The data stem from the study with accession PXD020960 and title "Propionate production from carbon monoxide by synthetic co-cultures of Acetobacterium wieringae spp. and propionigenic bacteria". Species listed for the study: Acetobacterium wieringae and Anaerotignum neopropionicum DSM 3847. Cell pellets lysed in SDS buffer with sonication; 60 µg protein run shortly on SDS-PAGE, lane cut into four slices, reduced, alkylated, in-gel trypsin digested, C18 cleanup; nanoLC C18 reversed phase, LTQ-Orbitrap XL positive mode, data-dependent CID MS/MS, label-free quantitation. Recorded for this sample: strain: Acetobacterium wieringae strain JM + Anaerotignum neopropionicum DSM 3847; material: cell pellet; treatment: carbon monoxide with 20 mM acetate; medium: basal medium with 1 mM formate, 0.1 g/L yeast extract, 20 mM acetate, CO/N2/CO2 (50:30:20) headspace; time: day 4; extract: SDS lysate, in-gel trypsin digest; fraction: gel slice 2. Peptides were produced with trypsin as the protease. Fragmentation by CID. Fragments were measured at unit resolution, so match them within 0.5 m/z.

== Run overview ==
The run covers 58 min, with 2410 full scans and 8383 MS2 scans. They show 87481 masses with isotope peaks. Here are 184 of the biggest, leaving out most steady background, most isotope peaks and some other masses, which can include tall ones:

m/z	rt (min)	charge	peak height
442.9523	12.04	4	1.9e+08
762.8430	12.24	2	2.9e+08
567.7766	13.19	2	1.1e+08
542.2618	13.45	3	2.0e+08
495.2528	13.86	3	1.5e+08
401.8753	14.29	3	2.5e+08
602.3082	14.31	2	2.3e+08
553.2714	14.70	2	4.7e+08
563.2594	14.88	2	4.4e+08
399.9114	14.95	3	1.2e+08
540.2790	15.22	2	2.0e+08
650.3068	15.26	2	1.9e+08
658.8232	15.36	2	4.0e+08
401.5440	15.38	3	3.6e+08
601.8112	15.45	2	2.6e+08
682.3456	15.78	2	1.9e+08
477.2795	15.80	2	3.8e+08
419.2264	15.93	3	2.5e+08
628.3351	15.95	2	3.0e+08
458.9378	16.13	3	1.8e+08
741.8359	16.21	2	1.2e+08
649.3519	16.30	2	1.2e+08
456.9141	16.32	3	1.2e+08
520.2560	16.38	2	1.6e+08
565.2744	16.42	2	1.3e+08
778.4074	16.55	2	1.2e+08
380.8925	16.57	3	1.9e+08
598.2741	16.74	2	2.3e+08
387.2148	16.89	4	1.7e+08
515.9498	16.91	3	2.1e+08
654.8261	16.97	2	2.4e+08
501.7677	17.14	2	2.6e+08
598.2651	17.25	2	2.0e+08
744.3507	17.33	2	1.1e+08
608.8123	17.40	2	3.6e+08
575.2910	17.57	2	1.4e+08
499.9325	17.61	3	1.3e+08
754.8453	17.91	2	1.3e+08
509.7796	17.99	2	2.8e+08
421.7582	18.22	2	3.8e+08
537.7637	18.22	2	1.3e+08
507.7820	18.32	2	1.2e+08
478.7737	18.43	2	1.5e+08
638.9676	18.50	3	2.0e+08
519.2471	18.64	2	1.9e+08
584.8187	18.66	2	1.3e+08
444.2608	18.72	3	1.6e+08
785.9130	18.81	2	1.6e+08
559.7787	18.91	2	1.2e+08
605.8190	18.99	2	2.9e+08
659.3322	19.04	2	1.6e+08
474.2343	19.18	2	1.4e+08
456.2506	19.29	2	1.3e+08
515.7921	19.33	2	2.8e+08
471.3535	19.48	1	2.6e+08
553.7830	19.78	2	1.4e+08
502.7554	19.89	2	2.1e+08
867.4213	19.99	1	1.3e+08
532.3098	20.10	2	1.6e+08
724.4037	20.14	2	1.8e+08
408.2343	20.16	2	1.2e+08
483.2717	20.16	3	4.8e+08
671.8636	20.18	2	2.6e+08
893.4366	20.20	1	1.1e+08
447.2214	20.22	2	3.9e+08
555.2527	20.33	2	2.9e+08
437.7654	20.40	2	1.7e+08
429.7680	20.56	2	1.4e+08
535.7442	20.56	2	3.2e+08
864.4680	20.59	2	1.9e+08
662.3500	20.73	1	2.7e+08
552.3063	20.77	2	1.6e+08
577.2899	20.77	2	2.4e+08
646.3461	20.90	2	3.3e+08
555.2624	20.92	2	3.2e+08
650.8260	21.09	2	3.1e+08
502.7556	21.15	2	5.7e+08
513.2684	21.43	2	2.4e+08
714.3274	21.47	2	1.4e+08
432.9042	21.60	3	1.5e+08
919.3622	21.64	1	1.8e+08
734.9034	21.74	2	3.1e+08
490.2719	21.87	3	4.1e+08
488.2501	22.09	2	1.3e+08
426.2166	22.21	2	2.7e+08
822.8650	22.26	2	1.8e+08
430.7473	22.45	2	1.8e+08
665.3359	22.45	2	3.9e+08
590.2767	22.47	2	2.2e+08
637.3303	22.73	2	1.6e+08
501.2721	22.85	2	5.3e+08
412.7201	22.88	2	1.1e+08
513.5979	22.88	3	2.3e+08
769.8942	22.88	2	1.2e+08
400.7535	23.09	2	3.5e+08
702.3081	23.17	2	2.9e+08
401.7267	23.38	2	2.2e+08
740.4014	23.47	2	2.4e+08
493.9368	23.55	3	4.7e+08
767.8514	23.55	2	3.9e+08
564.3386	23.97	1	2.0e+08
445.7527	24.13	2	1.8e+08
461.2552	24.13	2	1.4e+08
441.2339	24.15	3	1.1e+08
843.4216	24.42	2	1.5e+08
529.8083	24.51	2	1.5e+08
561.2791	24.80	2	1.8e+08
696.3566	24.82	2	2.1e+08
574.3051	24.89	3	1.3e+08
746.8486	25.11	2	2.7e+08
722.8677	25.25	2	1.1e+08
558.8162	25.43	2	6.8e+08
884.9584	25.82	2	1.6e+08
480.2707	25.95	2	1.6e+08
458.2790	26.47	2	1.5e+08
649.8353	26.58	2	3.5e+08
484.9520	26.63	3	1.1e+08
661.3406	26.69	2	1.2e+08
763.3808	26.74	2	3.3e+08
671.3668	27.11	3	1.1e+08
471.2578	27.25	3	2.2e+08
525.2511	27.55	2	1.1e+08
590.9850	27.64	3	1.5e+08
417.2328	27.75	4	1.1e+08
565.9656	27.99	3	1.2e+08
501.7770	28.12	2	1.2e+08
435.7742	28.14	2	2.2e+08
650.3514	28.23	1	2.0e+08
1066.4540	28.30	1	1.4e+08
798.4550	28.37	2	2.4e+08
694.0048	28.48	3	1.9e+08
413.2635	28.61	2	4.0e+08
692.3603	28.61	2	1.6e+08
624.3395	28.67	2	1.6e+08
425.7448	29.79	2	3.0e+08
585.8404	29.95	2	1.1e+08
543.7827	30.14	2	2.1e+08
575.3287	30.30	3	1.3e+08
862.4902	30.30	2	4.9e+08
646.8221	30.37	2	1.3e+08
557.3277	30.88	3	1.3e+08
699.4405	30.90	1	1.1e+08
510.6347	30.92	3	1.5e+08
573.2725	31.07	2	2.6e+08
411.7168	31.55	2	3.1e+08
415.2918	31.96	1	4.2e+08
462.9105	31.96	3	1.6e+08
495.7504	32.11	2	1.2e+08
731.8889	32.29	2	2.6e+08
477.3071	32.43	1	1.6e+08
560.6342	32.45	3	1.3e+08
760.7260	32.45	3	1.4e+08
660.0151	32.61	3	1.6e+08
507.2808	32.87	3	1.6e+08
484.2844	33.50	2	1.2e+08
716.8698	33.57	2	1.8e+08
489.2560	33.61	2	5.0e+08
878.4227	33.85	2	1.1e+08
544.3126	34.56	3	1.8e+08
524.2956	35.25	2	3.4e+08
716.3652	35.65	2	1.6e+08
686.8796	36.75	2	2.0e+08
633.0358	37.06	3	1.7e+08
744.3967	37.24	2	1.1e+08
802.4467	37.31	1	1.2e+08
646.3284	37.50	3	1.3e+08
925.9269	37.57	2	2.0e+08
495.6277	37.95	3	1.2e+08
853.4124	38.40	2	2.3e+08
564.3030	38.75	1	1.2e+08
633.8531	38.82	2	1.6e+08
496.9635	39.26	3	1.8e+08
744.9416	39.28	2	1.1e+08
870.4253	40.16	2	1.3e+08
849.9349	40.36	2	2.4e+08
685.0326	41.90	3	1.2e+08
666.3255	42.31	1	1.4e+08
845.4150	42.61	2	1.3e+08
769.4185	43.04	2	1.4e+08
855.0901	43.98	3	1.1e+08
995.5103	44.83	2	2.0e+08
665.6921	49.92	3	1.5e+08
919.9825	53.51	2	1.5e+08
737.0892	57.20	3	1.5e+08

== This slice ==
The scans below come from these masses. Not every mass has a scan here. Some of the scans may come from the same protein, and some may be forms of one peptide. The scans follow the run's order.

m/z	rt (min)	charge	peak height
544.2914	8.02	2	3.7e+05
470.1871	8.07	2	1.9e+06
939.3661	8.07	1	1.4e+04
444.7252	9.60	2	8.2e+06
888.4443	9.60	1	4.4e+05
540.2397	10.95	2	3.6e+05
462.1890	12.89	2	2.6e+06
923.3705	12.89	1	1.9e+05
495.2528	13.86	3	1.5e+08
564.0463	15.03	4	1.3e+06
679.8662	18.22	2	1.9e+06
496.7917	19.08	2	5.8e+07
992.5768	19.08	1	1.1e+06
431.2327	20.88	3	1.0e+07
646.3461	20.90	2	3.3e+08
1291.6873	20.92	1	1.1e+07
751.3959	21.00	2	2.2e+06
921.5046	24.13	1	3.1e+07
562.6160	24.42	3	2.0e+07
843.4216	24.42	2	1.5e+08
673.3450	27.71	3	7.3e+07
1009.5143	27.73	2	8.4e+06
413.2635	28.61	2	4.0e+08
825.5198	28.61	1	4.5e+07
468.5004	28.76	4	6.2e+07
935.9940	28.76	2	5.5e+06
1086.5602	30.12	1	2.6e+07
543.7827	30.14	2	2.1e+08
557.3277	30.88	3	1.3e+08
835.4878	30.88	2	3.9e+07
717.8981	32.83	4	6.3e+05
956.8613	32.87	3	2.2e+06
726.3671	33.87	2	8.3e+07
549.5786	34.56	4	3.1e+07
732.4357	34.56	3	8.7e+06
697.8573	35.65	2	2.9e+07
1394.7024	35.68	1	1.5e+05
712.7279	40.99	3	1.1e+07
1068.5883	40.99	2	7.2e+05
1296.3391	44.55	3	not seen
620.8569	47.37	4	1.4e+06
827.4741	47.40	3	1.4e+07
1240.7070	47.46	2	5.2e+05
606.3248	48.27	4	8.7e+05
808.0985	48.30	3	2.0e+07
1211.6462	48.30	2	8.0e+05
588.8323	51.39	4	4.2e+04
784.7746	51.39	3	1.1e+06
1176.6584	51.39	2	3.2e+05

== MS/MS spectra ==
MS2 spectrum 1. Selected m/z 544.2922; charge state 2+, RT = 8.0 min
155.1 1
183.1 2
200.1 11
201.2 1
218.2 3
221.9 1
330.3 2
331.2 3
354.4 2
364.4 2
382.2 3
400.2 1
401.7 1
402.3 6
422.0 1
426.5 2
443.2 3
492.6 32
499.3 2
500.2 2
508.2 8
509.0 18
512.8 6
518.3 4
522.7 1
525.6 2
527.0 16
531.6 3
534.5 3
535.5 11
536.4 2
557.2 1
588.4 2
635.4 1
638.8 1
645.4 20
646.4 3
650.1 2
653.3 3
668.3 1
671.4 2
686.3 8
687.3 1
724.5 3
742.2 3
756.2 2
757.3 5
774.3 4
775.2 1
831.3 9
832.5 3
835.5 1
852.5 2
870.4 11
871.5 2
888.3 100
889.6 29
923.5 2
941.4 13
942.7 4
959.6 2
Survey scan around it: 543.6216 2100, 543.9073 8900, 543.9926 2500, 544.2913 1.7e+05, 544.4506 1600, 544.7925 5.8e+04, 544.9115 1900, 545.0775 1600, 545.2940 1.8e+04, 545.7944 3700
Match: AKGGEGGEALAK
ID confidence: confident, 99%
Source protein: a variant or close relative of Formate--tetrahydrofolate ligase (fhs, A0ABY6HCB1)
Fragment ions:
y2 +AK: 218.2
y3 +L: 331.2
y4 +A: 402.3
y6 +GE: 588.4
y7 +G: 645.4
y8 +E: 774.3
y9 +G: 831.3
y10 +G: 888.3
y11(2+) +K: 509.0
b2 +AK: 200.1
b5 +GGE: 443.2
b7 +GG: 557.2
b8 +E: 686.3
b10 +AL: 870.4
b11 +A: 941.4
prec-18(2+): 535.5
y7 isotope: 646.4
b8 isotope: 687.3
y8 isotope: 775.2
y9 isotope: 832.5

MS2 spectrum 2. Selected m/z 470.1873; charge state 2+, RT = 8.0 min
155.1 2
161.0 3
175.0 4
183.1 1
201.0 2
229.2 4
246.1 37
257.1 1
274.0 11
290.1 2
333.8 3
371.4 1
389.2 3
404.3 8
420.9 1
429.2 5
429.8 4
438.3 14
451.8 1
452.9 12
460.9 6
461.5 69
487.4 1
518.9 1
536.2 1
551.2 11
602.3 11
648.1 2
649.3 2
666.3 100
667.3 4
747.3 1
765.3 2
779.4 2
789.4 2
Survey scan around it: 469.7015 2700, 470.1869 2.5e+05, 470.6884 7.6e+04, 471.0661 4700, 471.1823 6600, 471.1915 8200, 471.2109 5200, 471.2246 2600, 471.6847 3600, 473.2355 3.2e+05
Match: C[Carbamidomethyl]IDM[Oxidation]NDR
ID confidence: confident, 99%
Source protein: Formate--tetrahydrofolate ligase (fhs, A0ABY6HCB1)
Fragment ions:
y1 +R: 175.0
y2 +D: 290.1
y3 +N: 404.3
y4 +M[Oxidation]: 551.2
y5 +D: 666.3
y5(2+): 333.8
b2 +C[Carbamidomethyl]I: 274.0
b3 +D: 389.2
a2: 246.1
prec-18(2+): 461.5
y5 isotope: 667.3

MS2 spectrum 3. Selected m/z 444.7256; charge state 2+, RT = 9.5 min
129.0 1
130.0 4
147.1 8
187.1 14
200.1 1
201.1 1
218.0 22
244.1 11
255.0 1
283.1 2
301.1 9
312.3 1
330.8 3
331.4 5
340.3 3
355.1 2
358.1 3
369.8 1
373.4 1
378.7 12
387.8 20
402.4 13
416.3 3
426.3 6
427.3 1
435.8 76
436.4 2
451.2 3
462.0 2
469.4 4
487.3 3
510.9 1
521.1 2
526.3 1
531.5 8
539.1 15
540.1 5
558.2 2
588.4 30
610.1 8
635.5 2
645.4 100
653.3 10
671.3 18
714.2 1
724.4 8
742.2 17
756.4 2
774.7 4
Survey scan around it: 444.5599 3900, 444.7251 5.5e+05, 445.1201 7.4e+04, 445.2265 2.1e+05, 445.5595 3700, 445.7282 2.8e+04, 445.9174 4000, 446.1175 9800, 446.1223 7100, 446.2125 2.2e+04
Relative to scan 1, the neutral mass is about 199.13 Da lighter. Shared peaks include that scan's y2, y3, y4, y6 and y7. Moved by the same mass: scan 1's b5 to 244.1 (b3 here), b7 to 358.1 (b5 here), b8 to 487.3 (b6 here), b10 to 671.3 (b8 here), b11 to 742.2 (b9 here).
Match: GGEGGEALAK
ID confidence: confident, 99%
Source protein: a variant or close relative of Formate--tetrahydrofolate ligase (fhs, A0ABY6HCB1)
Fragment ions:
y1 +K: 147.1
y2 +A: 218.0
y3 +L: 331.4
y4 +A: 402.4
y5 +E: 531.5
y6 +G: 588.4
y7 +G: 645.4
y8(2+) +E: 387.8
y9(2+) +G: 416.3
b3 +GGE: 244.1
b4 +G: 301.1
b5 +G: 358.1
b6 +E: 487.3
b7 +A: 558.2
b8 +L: 671.3
b9 +A: 742.2
y1-17: 130.0
y8-18: 756.4
y8-18(2+): 378.7
b4-18: 283.1
b5-18: 340.3
b6-18: 469.4
b8-18: 653.3
b9-18: 724.4
prec-18(2+): 435.8

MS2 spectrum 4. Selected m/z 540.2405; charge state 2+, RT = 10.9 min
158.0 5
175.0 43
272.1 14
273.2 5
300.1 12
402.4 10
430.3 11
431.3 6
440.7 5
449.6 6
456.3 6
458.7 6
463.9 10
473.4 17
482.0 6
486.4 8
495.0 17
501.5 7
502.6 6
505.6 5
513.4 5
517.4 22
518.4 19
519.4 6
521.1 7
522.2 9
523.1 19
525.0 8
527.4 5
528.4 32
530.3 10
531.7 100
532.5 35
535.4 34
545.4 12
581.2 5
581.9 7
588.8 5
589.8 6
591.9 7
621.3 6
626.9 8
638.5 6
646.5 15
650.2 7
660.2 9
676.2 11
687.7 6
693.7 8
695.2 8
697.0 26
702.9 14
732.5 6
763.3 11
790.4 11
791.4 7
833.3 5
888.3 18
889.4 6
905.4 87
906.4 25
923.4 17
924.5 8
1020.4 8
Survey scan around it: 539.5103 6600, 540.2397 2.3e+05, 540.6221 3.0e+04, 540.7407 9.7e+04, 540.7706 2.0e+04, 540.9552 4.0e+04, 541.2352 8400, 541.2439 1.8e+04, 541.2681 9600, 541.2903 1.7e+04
Match: RC[Carbamidomethyl]IDMNDR
ID confidence: confident, 99%
Source protein: Formate--tetrahydrofolate ligase (fhs, A0ABY6HCB1)
Fragment ions:
y1 +R: 175.0
y4 +MND: 535.4
y5 +D: 650.2
y6 +I: 763.3
y7 +C[Carbamidomethyl]: 923.4
b3 +RC[Carbamidomethyl]I: 430.3
b4 +D: 545.4
b5 +M: 676.2
b6 +N: 790.4
b7 +D: 905.4
y2-18: 272.1
b2-17: 300.1
b4-18: 527.4
b7-17: 888.3
a3: 402.4
prec-18(2+): 531.7
b7-17 isotope: 889.4
b7 isotope: 906.4
y7 isotope: 924.5

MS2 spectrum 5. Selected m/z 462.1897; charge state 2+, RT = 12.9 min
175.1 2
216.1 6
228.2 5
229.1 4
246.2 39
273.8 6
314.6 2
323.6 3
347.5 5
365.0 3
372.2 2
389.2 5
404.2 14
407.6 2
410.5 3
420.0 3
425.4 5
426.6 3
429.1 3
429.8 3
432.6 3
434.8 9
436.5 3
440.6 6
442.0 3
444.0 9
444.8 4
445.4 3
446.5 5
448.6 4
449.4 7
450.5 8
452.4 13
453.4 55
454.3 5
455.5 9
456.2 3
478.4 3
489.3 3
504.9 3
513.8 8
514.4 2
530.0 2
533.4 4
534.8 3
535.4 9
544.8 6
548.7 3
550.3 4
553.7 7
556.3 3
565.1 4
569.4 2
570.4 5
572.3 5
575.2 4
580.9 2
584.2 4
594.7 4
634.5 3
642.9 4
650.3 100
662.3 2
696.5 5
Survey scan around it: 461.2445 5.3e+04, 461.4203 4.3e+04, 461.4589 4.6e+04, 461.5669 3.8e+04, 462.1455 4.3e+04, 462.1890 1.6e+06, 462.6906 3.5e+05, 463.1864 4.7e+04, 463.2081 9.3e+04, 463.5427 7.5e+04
Against scan 2, this peptide measures about 16.00 Da lighter. The peaks in common include scan 2's b3, y1 and y3. Moved by the same mass: scan 2's y4 to 535.4, y5 to 650.3.
Match: C[Carbamidomethyl]IDMNDR
ID confidence: probable, 90%
Source protein: Formate--tetrahydrofolate ligase (fhs, A0ABY6HCB1)
Fragment ions:
y1 +R: 175.1
y3 +ND: 404.2
y4 +M: 535.4
y5 +D: 650.3
b3 +C[Carbamidomethyl]ID: 389.2
a2: 246.2
prec-18(2+): 453.4

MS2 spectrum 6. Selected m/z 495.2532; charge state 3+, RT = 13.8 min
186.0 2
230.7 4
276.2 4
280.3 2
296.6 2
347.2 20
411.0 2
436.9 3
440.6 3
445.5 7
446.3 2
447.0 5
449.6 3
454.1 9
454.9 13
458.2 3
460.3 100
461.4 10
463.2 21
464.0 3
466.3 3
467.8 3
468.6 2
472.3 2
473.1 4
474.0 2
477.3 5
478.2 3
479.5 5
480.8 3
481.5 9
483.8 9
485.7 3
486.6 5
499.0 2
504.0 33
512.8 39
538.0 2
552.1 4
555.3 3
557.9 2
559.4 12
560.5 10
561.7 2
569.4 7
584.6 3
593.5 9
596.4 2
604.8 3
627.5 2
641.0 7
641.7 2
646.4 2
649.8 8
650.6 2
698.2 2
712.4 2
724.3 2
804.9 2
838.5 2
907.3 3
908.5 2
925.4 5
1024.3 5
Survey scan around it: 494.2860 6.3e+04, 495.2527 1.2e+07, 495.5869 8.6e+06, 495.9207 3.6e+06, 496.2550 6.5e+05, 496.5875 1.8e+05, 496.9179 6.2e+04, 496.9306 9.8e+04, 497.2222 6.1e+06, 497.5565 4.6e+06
Match: ANIAHGC[Carbamidomethyl]NSVIATR
ID confidence: likely, 70%
Other possibilities: ANIAHGC[Carbamidomethyl]NSVLATR (unlikely, 25%)
Source protein: Formate--tetrahydrofolate ligase (fhs, A0ABY6HCB1)
Fragment ions (first sequence):
y2 +TR: 276.2
y3 +A: 347.2
y4 +I: 460.3
y4(2+): 230.7
y5 +V: 559.4
y10(2+): 557.9
y11(2+) +A: 593.5
y12(2+) +I: 649.8
b2 +AN: 186.0
b9: 925.4
b9(2+): 463.2
b10(2+) +V: 512.8
b11(2+) +I: 569.4
b12(2+) +A: 604.8
b9-18(2+): 454.1
b10-18(2+): 504.0
y4 isotope: 461.4

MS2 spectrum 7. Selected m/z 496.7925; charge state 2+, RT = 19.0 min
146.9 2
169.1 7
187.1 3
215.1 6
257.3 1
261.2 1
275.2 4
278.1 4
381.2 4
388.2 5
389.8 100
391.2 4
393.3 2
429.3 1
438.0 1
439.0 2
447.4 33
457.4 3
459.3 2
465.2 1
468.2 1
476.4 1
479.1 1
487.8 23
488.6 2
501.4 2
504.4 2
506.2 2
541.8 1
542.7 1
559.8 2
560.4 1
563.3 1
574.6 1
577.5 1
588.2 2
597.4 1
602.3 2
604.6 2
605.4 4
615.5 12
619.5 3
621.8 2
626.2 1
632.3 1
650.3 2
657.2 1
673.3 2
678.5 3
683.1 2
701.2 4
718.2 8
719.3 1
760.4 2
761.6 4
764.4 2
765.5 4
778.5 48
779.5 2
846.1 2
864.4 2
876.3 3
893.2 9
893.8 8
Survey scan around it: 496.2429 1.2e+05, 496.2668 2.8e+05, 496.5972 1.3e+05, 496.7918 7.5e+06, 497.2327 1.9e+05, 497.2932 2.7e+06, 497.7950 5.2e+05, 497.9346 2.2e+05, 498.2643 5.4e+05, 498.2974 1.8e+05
Match: VDYNLLKK
ID confidence: confident, 99%
Source protein: Formate--tetrahydrofolate ligase (fhs, A0ABY6HCB1)
Fragment ions:
y1 +K: 146.9
y2 +K: 275.2
y3 +L: 388.2
y4 +L: 501.4
y5 +N: 615.5
y6 +Y: 778.5
y6(2+): 389.8
y7 +D: 893.2
y7(2+): 447.4
b2 +VD: 215.1
b5 +YNL: 605.4
b6 +L: 718.2
y6-17: 761.6
b5-17: 588.2
b6-17: 701.2
a2: 187.1
prec-18(2+): 487.8
b6 isotope: 719.3
y6 isotope: 779.5

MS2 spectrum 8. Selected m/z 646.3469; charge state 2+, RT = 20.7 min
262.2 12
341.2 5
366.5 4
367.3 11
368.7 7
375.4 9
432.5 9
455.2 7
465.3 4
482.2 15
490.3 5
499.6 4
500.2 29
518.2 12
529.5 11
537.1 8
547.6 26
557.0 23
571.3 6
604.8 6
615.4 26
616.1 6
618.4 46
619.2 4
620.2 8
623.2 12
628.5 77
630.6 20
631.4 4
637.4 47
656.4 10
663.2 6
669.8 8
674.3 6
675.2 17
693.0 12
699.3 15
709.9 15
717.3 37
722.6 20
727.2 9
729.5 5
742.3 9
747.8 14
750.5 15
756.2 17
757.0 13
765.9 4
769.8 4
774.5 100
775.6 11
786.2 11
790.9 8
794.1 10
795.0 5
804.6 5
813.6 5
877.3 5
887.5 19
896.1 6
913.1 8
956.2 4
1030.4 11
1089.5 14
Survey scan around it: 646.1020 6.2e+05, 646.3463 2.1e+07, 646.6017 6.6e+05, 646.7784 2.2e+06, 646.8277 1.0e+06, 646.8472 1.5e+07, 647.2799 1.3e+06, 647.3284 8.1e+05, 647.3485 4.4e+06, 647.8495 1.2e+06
Match: TTTTIGVADGLSR
ID confidence: confident, 99%
Source protein: Formate--tetrahydrofolate ligase (fhs, A0ABY6HCB1)
Fragment ions:
y2 +SR: 262.2
y3 +L: 375.4
y4 +G: 432.5
y6 +AD: 618.4
y7 +V: 717.3
y8 +G: 774.5
y9 +I: 887.5
y11 +TT: 1089.5
b5: 518.2
b7 +GV: 674.3
b11: 1030.4
b5-18: 500.2
b7-18: 656.4
a5: 490.3
prec-18(2+): 637.4
y8 isotope: 775.6

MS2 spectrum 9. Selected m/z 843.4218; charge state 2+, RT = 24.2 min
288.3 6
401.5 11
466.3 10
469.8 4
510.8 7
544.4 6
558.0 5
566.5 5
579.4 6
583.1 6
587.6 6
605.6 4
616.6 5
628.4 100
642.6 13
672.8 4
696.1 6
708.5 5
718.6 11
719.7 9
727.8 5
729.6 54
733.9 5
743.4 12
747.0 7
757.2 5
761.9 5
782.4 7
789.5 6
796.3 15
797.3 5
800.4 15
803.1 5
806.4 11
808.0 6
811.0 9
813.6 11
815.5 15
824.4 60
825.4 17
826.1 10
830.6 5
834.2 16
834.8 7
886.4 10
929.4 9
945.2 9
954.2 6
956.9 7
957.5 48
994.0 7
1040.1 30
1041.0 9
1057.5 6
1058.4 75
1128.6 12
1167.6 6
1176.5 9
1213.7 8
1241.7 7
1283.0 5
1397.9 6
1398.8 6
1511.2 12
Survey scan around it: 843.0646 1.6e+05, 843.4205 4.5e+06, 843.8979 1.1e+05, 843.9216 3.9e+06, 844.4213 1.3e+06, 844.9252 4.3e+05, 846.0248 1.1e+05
Match: SDIEIAQEATPQDIR
ID confidence: confident, 99%
Source protein: Formate--tetrahydrofolate ligase (fhs, A0ABY6HCB1)
Fragment ions:
y5: 628.4
y6 +T: 729.6
y7 +A: 800.4
y9 +QE: 1057.5
y10 +A: 1128.6
y11 +I: 1241.7
b8: 886.4
b9 +A: 957.5
b10 +T: 1058.4
y7-18: 782.4
y8 or a9: 929.4

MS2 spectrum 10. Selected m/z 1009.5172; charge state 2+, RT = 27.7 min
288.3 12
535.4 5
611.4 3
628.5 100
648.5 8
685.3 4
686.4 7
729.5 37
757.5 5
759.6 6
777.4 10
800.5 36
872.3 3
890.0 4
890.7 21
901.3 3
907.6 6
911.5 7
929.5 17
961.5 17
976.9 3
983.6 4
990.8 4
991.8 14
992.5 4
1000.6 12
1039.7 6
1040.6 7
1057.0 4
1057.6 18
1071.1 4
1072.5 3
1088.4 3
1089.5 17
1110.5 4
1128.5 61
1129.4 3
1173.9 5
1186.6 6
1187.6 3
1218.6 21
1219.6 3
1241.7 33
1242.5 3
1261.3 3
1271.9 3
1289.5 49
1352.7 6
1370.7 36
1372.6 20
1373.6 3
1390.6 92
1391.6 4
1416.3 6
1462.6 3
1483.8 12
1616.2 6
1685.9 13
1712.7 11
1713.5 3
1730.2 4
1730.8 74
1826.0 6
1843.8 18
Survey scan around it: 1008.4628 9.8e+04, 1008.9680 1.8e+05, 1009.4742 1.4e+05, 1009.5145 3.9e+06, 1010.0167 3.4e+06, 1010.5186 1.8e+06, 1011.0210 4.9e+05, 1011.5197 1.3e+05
Relative to scan 9, this peptide measures about 332.19 Da heavier. Shared peaks include scan 9's y5, y6, y7, y9, y10 and y11. Shifted by that mass: that scan's b8 to 1218.6 (b11 here), b9 to 1289.5 (b12 here), b10 to 1390.6 (b13 here).
Match: GFKSDIEIAQEATPQDIR
ID confidence: confident, 99%
Source protein: Formate--tetrahydrofolate ligase (fhs, A0ABY6HCB1)
Fragment ions:
y2 +IR: 288.3
y5 +PQD: 628.5
y6 +T: 729.5
y7 +A: 800.5
y8 +E: 929.5
y9 +Q: 1057.6
y10 +A: 1128.5
y11 +I: 1241.7
y12 +E: 1370.7
y13 +I: 1483.8
y15 +SD: 1685.9
y16(2+) +K: 907.6
b5: 535.4
b6 +I: 648.5
b7 +E: 777.4
b8 +I: 890.7
b9 +A: 961.5
b10 +Q: 1089.5
b11 +E: 1218.6
b12 +A: 1289.5
b13 +T: 1390.6
b16 +PQD: 1730.8
b17 +I: 1843.8
y5-17: 611.4
y8-18: 911.5
y9-17: 1040.6
y10-18: 1110.5
y12-18: 1352.7
b7-18: 759.6
b8-18: 872.3
b10-17: 1072.5
b13-18: 1372.6
b16-18: 1712.7
b17-18: 1826.0
prec-18(2+): 1000.6
y10 isotope: 1129.4
b11 isotope: 1219.6
b13 isotope: 1391.6
b16-18 isotope: 1713.5

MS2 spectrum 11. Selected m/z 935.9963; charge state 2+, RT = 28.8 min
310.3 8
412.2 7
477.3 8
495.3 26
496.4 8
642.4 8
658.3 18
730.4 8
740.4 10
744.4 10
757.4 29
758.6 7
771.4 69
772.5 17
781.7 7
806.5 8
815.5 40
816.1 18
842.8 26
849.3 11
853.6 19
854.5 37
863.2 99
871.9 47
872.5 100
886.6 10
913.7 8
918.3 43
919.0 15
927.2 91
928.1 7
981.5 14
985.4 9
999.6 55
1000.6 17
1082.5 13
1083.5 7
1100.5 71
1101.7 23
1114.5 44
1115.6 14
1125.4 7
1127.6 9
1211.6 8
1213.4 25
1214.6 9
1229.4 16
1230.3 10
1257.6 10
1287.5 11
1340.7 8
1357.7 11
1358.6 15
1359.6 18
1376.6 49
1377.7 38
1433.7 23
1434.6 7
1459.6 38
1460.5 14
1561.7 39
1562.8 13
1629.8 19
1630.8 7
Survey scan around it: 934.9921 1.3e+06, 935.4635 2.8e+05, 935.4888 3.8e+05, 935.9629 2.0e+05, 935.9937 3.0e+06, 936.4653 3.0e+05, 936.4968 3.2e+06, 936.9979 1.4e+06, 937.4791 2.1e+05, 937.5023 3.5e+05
Match: KLGLTEDDLDLYGKYK
ID confidence: confident, 99%
Source protein: Formate--tetrahydrofolate ligase (fhs, A0ABY6HCB1)
Fragment ions:
y2 +YK: 310.3
y5 +YGK: 658.3
y6 +L: 771.4
y7 +D: 886.6
y8 +L: 999.6
y9 +D: 1114.5
y10 +D: 1229.4
y11 +E: 1358.6
y12 +T: 1459.6
y12(2+): 730.4
y14 +GL: 1629.8
y14(2+): 815.5
y15(2+) +L: 871.9
b4: 412.2
b6 +TE: 642.4
b7 +D: 757.4
b8 +D: 872.5
b9 +L: 985.4
b10 +D: 1100.5
b11 +L: 1213.4
b12 +Y: 1376.6
b13 +G: 1433.7
b14 +K: 1561.7
b14(2+): 781.7
y4-18: 477.3
y8-18: 981.5
y10-18: 1211.6
y11-18: 1340.7
y14-18(2+): 806.5
b7-17: 740.4
b8-18: 854.5
b10-18: 1082.5
b12-17: 1359.6
y4 or b5-18: 495.3
b15(2+) or y15-18(2+): 863.2
prec-18(2+): 927.2
b7 isotope: 758.6
y6 isotope: 772.5
y8 isotope: 1000.6
b10 isotope: 1101.7
y9 isotope: 1115.6
y10 isotope: 1230.3
b12 isotope: 1377.7
b13 isotope: 1434.6
y12 isotope: 1460.5
b14 isotope: 1562.8
y14 isotope: 1630.8

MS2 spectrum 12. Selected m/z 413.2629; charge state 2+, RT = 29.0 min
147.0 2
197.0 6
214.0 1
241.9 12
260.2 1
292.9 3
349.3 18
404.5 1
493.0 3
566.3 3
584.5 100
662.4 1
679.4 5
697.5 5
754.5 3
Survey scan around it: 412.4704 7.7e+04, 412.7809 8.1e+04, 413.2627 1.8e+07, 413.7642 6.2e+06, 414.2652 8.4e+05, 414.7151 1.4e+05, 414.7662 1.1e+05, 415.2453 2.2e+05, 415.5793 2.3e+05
Match: AGLPNLLK
ID confidence: confident, 99%
Source protein: Formate--tetrahydrofolate ligase (fhs, A0ABY6HCB1)
Fragment ions:
y1 +K: 147.0
y2 +L: 260.2
y5 +PNL: 584.5
y5(2+): 292.9
y6 +L: 697.5
y6(2+): 349.3
y7 +G: 754.5
b6: 566.3
b7 +L: 679.4
b7-17: 662.4

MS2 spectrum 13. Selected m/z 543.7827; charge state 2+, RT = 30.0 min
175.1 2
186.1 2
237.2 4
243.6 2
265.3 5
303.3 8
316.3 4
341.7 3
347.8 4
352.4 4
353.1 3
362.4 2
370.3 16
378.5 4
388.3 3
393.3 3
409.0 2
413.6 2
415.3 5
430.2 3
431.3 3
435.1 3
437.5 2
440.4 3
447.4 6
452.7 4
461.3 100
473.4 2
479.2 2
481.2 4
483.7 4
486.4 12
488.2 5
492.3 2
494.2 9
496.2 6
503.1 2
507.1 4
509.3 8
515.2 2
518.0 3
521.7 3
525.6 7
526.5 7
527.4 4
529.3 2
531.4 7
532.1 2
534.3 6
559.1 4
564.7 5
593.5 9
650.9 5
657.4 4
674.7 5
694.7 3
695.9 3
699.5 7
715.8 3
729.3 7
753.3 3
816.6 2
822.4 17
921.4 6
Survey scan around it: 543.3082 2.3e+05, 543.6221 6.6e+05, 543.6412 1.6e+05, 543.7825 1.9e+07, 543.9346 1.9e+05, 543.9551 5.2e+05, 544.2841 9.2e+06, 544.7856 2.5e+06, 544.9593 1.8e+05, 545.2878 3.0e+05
Match: HVENITQVF
ID confidence: probable, 95%
Source protein: Formate--tetrahydrofolate ligase (fhs, A0ABY6HCB1)
Fragment ions:
y3 +QVF: 393.3
y4 +T: 494.2
b2 +HV: 237.2
b7: 822.4
b8 +V: 921.4
b8(2+): 461.3

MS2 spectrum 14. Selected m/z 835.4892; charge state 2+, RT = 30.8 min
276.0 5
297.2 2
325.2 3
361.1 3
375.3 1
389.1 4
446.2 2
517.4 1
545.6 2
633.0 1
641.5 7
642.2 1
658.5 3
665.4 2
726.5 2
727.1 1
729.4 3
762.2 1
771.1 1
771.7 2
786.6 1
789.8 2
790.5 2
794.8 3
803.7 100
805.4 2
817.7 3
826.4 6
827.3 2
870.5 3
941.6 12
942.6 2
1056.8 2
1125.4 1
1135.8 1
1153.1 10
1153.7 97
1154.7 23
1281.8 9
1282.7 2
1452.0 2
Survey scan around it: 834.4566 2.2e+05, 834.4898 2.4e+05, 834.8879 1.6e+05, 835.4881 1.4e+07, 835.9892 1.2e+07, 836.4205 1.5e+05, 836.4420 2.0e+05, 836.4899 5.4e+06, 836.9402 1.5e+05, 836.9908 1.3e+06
Match: M[Oxidation]AGLKPDAVIIVATVR
ID confidence: confident, 99%
Source protein: Formate--tetrahydrofolate ligase (fhs, A0ABY6HCB1)
Fragment ions:
y3 +TVR: 375.3
y4 +A: 446.2
y6 +IV: 658.5
y8 +VI: 870.5
y9 +A: 941.6
y10 +D: 1056.8
y11 +P: 1153.7
y12 +K: 1281.8
b3 +M[Oxidation]AG: 276.0
b4 +L: 389.1
b7 +KPD: 729.4
a4: 361.1
prec-18(2+): 826.4
y9 isotope: 942.6
y11 isotope: 1154.7
y12 isotope: 1282.7

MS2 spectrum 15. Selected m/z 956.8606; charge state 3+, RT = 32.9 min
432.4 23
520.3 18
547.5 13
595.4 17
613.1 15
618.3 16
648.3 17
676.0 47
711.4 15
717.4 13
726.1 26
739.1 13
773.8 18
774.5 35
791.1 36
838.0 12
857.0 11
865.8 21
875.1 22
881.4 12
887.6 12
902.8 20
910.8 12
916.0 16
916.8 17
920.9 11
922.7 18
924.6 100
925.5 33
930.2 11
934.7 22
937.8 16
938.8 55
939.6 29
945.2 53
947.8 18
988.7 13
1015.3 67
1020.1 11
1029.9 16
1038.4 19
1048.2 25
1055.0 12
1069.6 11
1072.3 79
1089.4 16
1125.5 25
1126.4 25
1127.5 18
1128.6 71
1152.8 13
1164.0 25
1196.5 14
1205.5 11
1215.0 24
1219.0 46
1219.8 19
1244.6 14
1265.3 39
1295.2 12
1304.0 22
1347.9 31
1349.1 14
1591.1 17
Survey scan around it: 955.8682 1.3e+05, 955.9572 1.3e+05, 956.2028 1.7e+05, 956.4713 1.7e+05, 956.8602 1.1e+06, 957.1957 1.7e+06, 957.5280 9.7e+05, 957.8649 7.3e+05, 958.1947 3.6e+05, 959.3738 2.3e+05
Against scan 8, this peptide measures about 1576.88 Da heavier. Shared peaks include scan 8's y4, y6, y7, y8 and y9.
Match: LILTTAINPTPAGEGKTTTTIGVADGLSR
ID confidence: confident, 99%
Source protein: Formate--tetrahydrofolate ligase (fhs, A0ABY6HCB1)
Fragment ions:
y4: 432.4
y5 +D: 547.5
y6 +A: 618.3
y7 +V: 717.4
y8 +G: 774.5
y9 +I: 887.6
y10 +T: 988.7
y15(2+): 739.1
y19(2+): 916.0
y21(2+) +PT: 1015.3
y22(2+) +N: 1072.3
y23(2+) +I: 1128.6
y25(2+) +TA: 1215.0
y26(2+) +T: 1265.3
b9: 937.8
b21(2+): 1048.2
b25(2+): 1219.0
b28(2+) +GLS: 1347.9
b6-18: 595.4
b24-18(2+): 1152.8

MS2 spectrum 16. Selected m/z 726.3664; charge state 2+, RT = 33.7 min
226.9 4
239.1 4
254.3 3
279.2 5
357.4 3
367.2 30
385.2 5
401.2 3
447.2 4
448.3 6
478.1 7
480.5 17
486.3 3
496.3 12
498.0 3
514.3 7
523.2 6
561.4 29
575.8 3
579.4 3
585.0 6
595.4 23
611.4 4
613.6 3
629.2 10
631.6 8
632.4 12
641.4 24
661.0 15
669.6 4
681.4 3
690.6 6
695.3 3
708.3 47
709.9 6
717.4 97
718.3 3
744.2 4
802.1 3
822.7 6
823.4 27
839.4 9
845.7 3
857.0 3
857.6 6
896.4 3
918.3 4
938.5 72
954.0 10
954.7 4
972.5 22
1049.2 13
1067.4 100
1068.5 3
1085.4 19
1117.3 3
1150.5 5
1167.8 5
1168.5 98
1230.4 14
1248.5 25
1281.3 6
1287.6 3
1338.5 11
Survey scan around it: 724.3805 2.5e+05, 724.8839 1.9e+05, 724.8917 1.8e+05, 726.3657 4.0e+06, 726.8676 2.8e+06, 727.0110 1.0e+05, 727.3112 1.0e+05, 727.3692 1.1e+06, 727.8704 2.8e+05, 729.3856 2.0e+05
Match: LGLTEDDLDLYGK
ID confidence: confident, 99%
Source protein: Formate--tetrahydrofolate ligase (fhs, A0ABY6HCB1)
Fragment ions:
y3 +YGK: 367.2
y4 +L: 480.5
y5 +D: 595.4
y6 +L: 708.3
y7 +D: 823.4
y8 +D: 938.5
y9 +E: 1067.4
y10 +T: 1168.5
y10(2+): 585.0
y11(2+) +L: 641.4
y12 +G: 1338.5
b4: 385.2
b5 +E: 514.3
b6 +D: 629.2
b7 +D: 744.2
b8 +L: 857.6
b9 +D: 972.5
b10 +L: 1085.4
b11 +Y: 1248.5
y10-18: 1150.5
y11-18(2+): 632.4
y12-18(2+): 661.0
b5-18: 496.3
b6-18: 611.4
b8-18: 839.4
b12-18: 1287.6
a4: 357.4
a5: 486.3
prec-18(2+): 717.4
y9 isotope: 1068.5

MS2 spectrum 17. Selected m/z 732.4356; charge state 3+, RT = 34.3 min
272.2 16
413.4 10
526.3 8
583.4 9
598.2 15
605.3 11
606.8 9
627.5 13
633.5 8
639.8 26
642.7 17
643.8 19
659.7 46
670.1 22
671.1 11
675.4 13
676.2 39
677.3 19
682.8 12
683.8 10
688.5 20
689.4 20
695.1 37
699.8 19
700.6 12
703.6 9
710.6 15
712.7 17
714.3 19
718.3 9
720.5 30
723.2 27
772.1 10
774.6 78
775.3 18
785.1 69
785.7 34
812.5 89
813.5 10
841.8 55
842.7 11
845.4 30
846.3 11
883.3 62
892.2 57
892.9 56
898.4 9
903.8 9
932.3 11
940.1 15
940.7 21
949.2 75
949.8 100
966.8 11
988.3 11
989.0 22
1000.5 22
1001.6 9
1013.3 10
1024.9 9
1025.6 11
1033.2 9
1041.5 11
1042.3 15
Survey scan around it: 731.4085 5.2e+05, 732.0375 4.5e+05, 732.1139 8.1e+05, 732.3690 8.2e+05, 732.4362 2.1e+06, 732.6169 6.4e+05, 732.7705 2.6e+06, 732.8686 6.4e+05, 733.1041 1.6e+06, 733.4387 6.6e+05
Match: IGKNTLVALREPSLGPVFGVK
ID confidence: confident, 99%
Source protein: Formate--tetrahydrofolate ligase (fhs, A0ABY6HCB1)
Fragment ions:
y10: 1000.5
y12(2+) +RE: 643.8
y13(2+) +L: 699.8
y15(2+) +VA: 785.1
y16(2+) +L: 841.8
y17(2+) +T: 892.2
y18(2+) +N: 949.2
y19(2+) +K: 1013.3
y19(3+): 676.2
y20(2+) +G: 1041.5
y20(3+): 695.1
b4: 413.4
b6 +TL: 627.5
y10 isotope: 1001.6

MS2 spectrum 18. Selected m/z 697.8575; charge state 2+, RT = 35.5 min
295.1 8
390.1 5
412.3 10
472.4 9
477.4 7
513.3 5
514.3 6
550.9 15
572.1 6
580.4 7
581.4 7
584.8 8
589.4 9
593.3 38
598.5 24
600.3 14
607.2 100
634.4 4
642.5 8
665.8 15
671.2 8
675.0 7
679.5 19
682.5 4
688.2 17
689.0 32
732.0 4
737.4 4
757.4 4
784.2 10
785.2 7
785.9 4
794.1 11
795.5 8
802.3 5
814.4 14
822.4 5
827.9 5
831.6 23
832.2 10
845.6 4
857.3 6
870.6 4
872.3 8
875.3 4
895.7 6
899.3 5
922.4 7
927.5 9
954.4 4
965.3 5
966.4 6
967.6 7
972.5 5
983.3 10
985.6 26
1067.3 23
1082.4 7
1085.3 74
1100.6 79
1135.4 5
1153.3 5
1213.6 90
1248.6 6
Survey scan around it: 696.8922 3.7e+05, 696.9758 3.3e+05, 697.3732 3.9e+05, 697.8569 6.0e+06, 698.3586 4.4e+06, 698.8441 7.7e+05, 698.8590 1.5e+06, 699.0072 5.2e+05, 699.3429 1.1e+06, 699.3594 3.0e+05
Relative to scan 11, the neutral mass is about 476.28 Da lighter. The peaks in common include that scan's b4, b6, b7, b8, b9, b10 and b11. Shifted by that mass: that scan's y6 to 295.1 (y2 here), y12 to 983.3 (y8 here).
Match: KLGLTEDDLDLY
ID confidence: confident, 99%
Source protein: Formate--tetrahydrofolate ligase (fhs, A0ABY6HCB1)
Fragment ions:
y2 +LY: 295.1
y8: 983.3
b4: 412.3
b5 +T: 513.3
b6 +E: 642.5
b7 +D: 757.4
b8 +D: 872.3
b9 +L: 985.6
b10 +D: 1100.6
b10(2+): 550.9
b11 +L: 1213.6
b11(2+): 607.2
y8-18: 965.3
y10-18: 1135.4
y11-18: 1248.6
b9-18: 967.6
b10-18: 1082.4
prec-18(2+): 689.0

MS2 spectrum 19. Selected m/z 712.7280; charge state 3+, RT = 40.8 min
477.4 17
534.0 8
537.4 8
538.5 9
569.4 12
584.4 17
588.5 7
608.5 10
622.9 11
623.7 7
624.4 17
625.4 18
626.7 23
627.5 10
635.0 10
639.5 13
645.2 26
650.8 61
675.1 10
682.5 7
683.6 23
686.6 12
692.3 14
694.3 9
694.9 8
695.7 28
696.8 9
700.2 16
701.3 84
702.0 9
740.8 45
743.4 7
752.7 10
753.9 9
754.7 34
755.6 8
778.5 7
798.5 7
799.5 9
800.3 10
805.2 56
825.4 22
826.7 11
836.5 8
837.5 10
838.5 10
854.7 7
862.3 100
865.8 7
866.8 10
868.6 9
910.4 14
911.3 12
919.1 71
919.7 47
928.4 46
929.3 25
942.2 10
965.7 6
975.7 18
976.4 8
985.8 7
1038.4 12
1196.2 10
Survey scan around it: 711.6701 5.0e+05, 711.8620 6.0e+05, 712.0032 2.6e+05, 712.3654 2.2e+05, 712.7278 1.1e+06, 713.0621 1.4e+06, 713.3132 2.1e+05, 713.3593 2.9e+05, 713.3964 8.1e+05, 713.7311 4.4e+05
Match: ADLNNENLDALKAGLPNLLK
ID confidence: confident, 99%
Source protein: a variant or close relative of Formate--tetrahydrofolate ligase (fhs, A0ABY6HCB1)
Fragment ions:
y5: 584.4
y7 +GL: 754.7
y9(2+) +KA: 477.4
y10(2+) +L: 534.0
y11(2+) +A: 569.4
y14(2+) +NLD: 740.8
y15(2+) +E: 805.2
y16(2+) +N: 862.3
y17(2+) +N: 919.1
y18(2+) +L: 975.7
y18(3+): 650.8
b13(2+): 692.3
y8 or b16(2+): 825.4
y7 isotope: 755.6

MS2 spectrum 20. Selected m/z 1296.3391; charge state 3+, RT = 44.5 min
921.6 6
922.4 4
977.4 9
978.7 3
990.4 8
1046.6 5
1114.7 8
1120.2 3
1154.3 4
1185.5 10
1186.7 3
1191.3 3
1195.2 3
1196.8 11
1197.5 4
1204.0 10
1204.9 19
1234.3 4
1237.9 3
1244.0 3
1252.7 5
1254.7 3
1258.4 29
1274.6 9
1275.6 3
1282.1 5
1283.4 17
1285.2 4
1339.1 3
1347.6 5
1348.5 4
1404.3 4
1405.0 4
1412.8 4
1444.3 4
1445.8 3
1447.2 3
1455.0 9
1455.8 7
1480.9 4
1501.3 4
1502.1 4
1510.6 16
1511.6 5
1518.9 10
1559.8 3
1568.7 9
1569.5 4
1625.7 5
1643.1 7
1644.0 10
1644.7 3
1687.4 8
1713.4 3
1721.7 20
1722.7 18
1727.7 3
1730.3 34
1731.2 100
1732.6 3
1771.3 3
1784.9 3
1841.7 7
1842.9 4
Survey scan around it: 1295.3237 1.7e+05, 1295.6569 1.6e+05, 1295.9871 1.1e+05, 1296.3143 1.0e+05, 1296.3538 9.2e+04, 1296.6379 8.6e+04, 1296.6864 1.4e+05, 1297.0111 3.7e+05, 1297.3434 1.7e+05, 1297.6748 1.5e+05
Match: DALKPNLVQTLEGTPAFIHGGPFANIAHGC[Carbamidomethyl]NSVIATR
ID confidence: confident, 99%
Source protein: Formate--tetrahydrofolate ligase (fhs, A0ABY6HCB1)
Fragment ions:
y9: 977.4
y10 +H: 1114.7
y11 +A: 1185.5
y13 +NI: 1412.8
y16 +PFA: 1727.7
y17 +G: 1784.9
y18(2+) +G: 921.6
y19(2+) +H: 990.4
y20(2+) +I: 1046.6
y23(2+) +PAF: 1204.0
y24(2+) +T: 1254.7
y25(2+) +G: 1283.4
y26(2+) +E: 1347.6
y27(2+) +L: 1404.3
y28(2+) +T: 1455.0
y29(2+) +Q: 1518.9
y30(2+) +V: 1568.7
y33(2+) +PNL: 1730.3
y34(3+) +K: 1196.8
y36(3+) +AL: 1258.4
b14: 1480.9
b35(3+): 1204.9
y25-17(2+) or y25-18(2+): 1274.6
y11 isotope: 1186.7

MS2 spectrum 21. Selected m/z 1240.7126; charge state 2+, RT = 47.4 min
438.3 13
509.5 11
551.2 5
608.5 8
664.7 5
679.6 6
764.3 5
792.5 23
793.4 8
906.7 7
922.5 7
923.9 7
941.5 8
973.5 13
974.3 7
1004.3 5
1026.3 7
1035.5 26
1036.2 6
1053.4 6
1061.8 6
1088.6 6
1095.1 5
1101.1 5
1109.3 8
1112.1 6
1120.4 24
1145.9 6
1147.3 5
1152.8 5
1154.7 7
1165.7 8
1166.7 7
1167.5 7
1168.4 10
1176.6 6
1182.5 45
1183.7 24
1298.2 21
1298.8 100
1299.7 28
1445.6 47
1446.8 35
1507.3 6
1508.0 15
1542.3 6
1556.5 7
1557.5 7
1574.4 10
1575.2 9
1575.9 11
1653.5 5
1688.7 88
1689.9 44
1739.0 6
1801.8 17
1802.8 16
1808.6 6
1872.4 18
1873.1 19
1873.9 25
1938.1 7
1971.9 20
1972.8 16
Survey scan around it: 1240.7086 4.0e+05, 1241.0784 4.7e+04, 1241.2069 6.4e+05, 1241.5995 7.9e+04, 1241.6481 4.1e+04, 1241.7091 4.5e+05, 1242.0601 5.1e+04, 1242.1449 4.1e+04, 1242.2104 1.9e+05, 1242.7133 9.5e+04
Match: KLPAVVAINEFPLDTEAELALVK
ID confidence: confident, 99%
Source protein: Formate--tetrahydrofolate ligase (fhs, A0ABY6HCB1)
Fragment ions:
y9: 973.5
y10 +D: 1088.6
y12 +PL: 1298.8
y13 +F: 1445.6
y15 +NE: 1688.7
y16 +I: 1801.8
y17 +A: 1873.1
y18 +V: 1971.9
y19(2+) +V: 1036.2
y21(2+) +PA: 1120.4
y22(2+) +L: 1176.6
b5: 509.5
b6 +V: 608.5
b7 +A: 679.6
b8 +I: 792.5
b9 +N: 906.7
b10 +E: 1035.5
b11 +F: 1182.5
b14 +PLD: 1508.0
b18: 1938.1
b11-17: 1165.7
a11: 1154.7
b8 isotope: 793.4
b11-17 isotope: 1166.7
b11 isotope: 1183.7
y12 isotope: 1299.7
y13 isotope: 1446.8
y15 isotope: 1689.9
y16 isotope: 1802.8
y18 isotope: 1972.8

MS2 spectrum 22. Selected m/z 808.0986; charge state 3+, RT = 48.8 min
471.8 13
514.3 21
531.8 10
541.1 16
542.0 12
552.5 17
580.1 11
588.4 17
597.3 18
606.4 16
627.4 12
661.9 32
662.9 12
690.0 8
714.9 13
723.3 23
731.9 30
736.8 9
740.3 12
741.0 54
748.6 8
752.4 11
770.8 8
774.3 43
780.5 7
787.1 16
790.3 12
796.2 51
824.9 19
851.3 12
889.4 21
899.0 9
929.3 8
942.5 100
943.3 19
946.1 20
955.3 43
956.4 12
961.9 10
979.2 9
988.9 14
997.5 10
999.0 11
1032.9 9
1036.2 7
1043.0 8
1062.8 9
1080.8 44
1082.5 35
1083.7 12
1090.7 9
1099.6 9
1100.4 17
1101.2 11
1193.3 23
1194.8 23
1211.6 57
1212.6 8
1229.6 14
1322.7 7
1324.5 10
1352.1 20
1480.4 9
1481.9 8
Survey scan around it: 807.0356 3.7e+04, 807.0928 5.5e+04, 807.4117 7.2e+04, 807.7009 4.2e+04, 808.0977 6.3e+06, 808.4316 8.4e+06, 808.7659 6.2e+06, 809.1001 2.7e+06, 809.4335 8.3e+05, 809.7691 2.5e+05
Match: DALKPNLVQTLEGTPAFIHGGPF
ID confidence: confident, 99%
Source protein: Formate--tetrahydrofolate ligase (fhs, A0ABY6HCB1)
Fragment ions:
y5: 514.3
y6 +I: 627.4
y7 +F: 774.3
y9 +PA: 942.5
y9(2+): 471.8
y11 +GT: 1100.4
y12 +E: 1229.6
b7: 752.4
b8 +V: 851.3
b10(2+) +QT: 541.1
b11(2+) +L: 597.3
b12 +E: 1322.7
b12(2+): 661.9
b14(2+) +GT: 741.0
b16(2+) +PA: 824.9
b17(2+) +F: 899.0
b18(2+) +I: 955.3
b21(2+) +HGG: 1080.8
y12-18(2+): 606.4
b11-18(2+): 588.4
b14-18(2+): 731.9
b15-18(2+): 780.5
b18-18(2+): 946.1
y9 isotope: 943.3

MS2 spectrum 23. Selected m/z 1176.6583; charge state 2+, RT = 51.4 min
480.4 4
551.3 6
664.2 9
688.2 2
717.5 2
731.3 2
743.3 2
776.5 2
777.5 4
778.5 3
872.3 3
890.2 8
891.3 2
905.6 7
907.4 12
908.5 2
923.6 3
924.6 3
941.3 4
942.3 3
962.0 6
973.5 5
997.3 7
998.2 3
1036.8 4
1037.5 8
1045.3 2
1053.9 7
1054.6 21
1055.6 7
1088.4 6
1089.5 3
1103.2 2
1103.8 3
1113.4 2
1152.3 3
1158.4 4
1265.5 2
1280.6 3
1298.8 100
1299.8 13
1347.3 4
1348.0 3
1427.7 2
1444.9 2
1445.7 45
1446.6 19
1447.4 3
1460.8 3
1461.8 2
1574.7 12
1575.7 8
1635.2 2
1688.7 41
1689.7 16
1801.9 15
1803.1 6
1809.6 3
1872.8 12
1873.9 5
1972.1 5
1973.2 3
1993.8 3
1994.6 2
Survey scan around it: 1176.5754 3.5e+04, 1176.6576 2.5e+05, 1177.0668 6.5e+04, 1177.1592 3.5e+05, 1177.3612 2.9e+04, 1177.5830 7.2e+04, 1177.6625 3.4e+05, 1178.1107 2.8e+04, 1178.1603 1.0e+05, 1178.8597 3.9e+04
Compared with scan 21, this peptide measures about 128.11 Da lighter. Shared peaks include scan 21's y9, y10, y12, y13, y15, y16, y17 and y18. Moved by the same mass: that scan's b6 to 480.4 (b5 here), b7 to 551.3 (b6 here), b8 to 664.2 (b7 here), b10 to 907.4 (b9 here), b11 to 1054.6 (b10 here).
Match: LPAVVAINEFPLDTEAELALVK
ID confidence: confident, 99%
Source protein: Formate--tetrahydrofolate ligase (fhs, A0ABY6HCB1)
Fragment ions:
y7: 743.3
y8 +E: 872.3
y9 +T: 973.5
y10 +D: 1088.4
y12 +PL: 1298.8
y13 +F: 1445.7
y14 +E: 1574.7
y15 +N: 1688.7
y16 +I: 1801.9
y17 +A: 1872.8
y18 +V: 1972.1
b5: 480.4
b6 +A: 551.3
b7 +I: 664.2
b9 +NE: 907.4
b10 +F: 1054.6
b19: 1993.8
y12-18: 1280.6
y13-18: 1427.7
b9-17: 890.2
b10-17: 1037.5
b9-17 isotope: 891.3
b9 isotope: 908.5
b10 isotope: 1055.6
y10 isotope: 1089.5
y12 isotope: 1299.8
y13 isotope: 1446.6
y14 isotope: 1575.7
y15 isotope: 1689.7
y16 isotope: 1803.1
y17 isotope: 1873.9
y18 isotope: 1973.2
b19 isotope: 1994.6

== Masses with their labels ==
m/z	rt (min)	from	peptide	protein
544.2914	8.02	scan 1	AKGGEGGEALAK	a variant or close relative of fhs
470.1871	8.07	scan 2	C[Carbamidomethyl]IDM[Oxidation]NDR	fhs
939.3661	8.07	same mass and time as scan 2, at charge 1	C[Carbamidomethyl]IDM[Oxidation]NDR	fhs
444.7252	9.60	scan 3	GGEGGEALAK	a variant or close relative of fhs
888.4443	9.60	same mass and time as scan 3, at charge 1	GGEGGEALAK	a variant or close relative of fhs
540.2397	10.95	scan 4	RC[Carbamidomethyl]IDMNDR	fhs
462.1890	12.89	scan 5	C[Carbamidomethyl]IDMNDR	fhs
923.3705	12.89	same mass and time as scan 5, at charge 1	C[Carbamidomethyl]IDMNDR	fhs
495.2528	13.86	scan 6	ANIAHGC[Carbamidomethyl]NSVIATR (I or L uncertain)	fhs
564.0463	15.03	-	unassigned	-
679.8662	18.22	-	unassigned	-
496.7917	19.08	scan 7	VDYNLLKK	fhs
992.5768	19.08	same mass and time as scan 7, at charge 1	VDYNLLKK	fhs
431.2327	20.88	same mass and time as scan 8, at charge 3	TTTTIGVADGLSR	fhs
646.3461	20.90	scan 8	TTTTIGVADGLSR	fhs
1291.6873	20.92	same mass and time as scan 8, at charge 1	TTTTIGVADGLSR	fhs
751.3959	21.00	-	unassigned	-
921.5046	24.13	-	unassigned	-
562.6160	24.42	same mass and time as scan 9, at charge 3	SDIEIAQEATPQDIR	fhs
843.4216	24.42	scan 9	SDIEIAQEATPQDIR	fhs
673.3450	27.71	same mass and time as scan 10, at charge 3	GFKSDIEIAQEATPQDIR	fhs
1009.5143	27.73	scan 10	GFKSDIEIAQEATPQDIR	fhs
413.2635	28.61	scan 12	AGLPNLLK	fhs
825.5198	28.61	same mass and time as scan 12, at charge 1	AGLPNLLK	fhs
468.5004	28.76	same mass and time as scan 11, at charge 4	KLGLTEDDLDLYGKYK	fhs
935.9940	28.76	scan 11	KLGLTEDDLDLYGKYK	fhs
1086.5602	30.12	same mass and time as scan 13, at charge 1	HVENITQVF	fhs
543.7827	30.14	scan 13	HVENITQVF	fhs
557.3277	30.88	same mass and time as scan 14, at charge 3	M[Oxidation]AGLKPDAVIIVATVR	fhs
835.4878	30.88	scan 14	M[Oxidation]AGLKPDAVIIVATVR	fhs
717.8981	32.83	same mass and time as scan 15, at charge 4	LILTTAINPTPAGEGKTTTTIGVADGLSR	fhs
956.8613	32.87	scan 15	LILTTAINPTPAGEGKTTTTIGVADGLSR	fhs
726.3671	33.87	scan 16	LGLTEDDLDLYGK	fhs
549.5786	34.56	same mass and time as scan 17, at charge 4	IGKNTLVALREPSLGPVFGVK	fhs
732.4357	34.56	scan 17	IGKNTLVALREPSLGPVFGVK	fhs
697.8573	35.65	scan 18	KLGLTEDDLDLY	fhs
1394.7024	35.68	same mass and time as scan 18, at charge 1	KLGLTEDDLDLY	fhs
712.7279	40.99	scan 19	ADLNNENLDALKAGLPNLLK	a variant or close relative of fhs
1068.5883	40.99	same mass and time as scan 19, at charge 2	ADLNNENLDALKAGLPNLLK	a variant or close relative of fhs
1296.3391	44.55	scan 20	DALKPNLVQTLEGTPAFIHGGPFANIAHGC[Carbamidomethyl]NSVIATR	fhs
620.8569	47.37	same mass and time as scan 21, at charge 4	KLPAVVAINEFPLDTEAELALVK	fhs
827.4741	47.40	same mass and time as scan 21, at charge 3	KLPAVVAINEFPLDTEAELALVK	fhs
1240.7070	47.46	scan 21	KLPAVVAINEFPLDTEAELALVK	fhs
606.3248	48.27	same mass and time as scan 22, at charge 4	DALKPNLVQTLEGTPAFIHGGPF	fhs
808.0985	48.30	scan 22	DALKPNLVQTLEGTPAFIHGGPF	fhs
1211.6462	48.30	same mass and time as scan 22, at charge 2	DALKPNLVQTLEGTPAFIHGGPF	fhs
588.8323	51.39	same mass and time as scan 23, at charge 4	LPAVVAINEFPLDTEAELALVK	fhs
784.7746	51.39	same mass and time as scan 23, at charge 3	LPAVVAINEFPLDTEAELALVK	fhs
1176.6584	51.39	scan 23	LPAVVAINEFPLDTEAELALVK	fhs

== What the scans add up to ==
- Scans 1, 2, 3, 4, 5, 6, 7, 8, 9, 10, 11, 12, 13, 14, 15, 16, 17, 18, 19, 20, 21, 22 and 23: 22 peptides of Formate--tetrahydrofolate ligase (fhs, A0ABY6HCB1) or of its close relatives.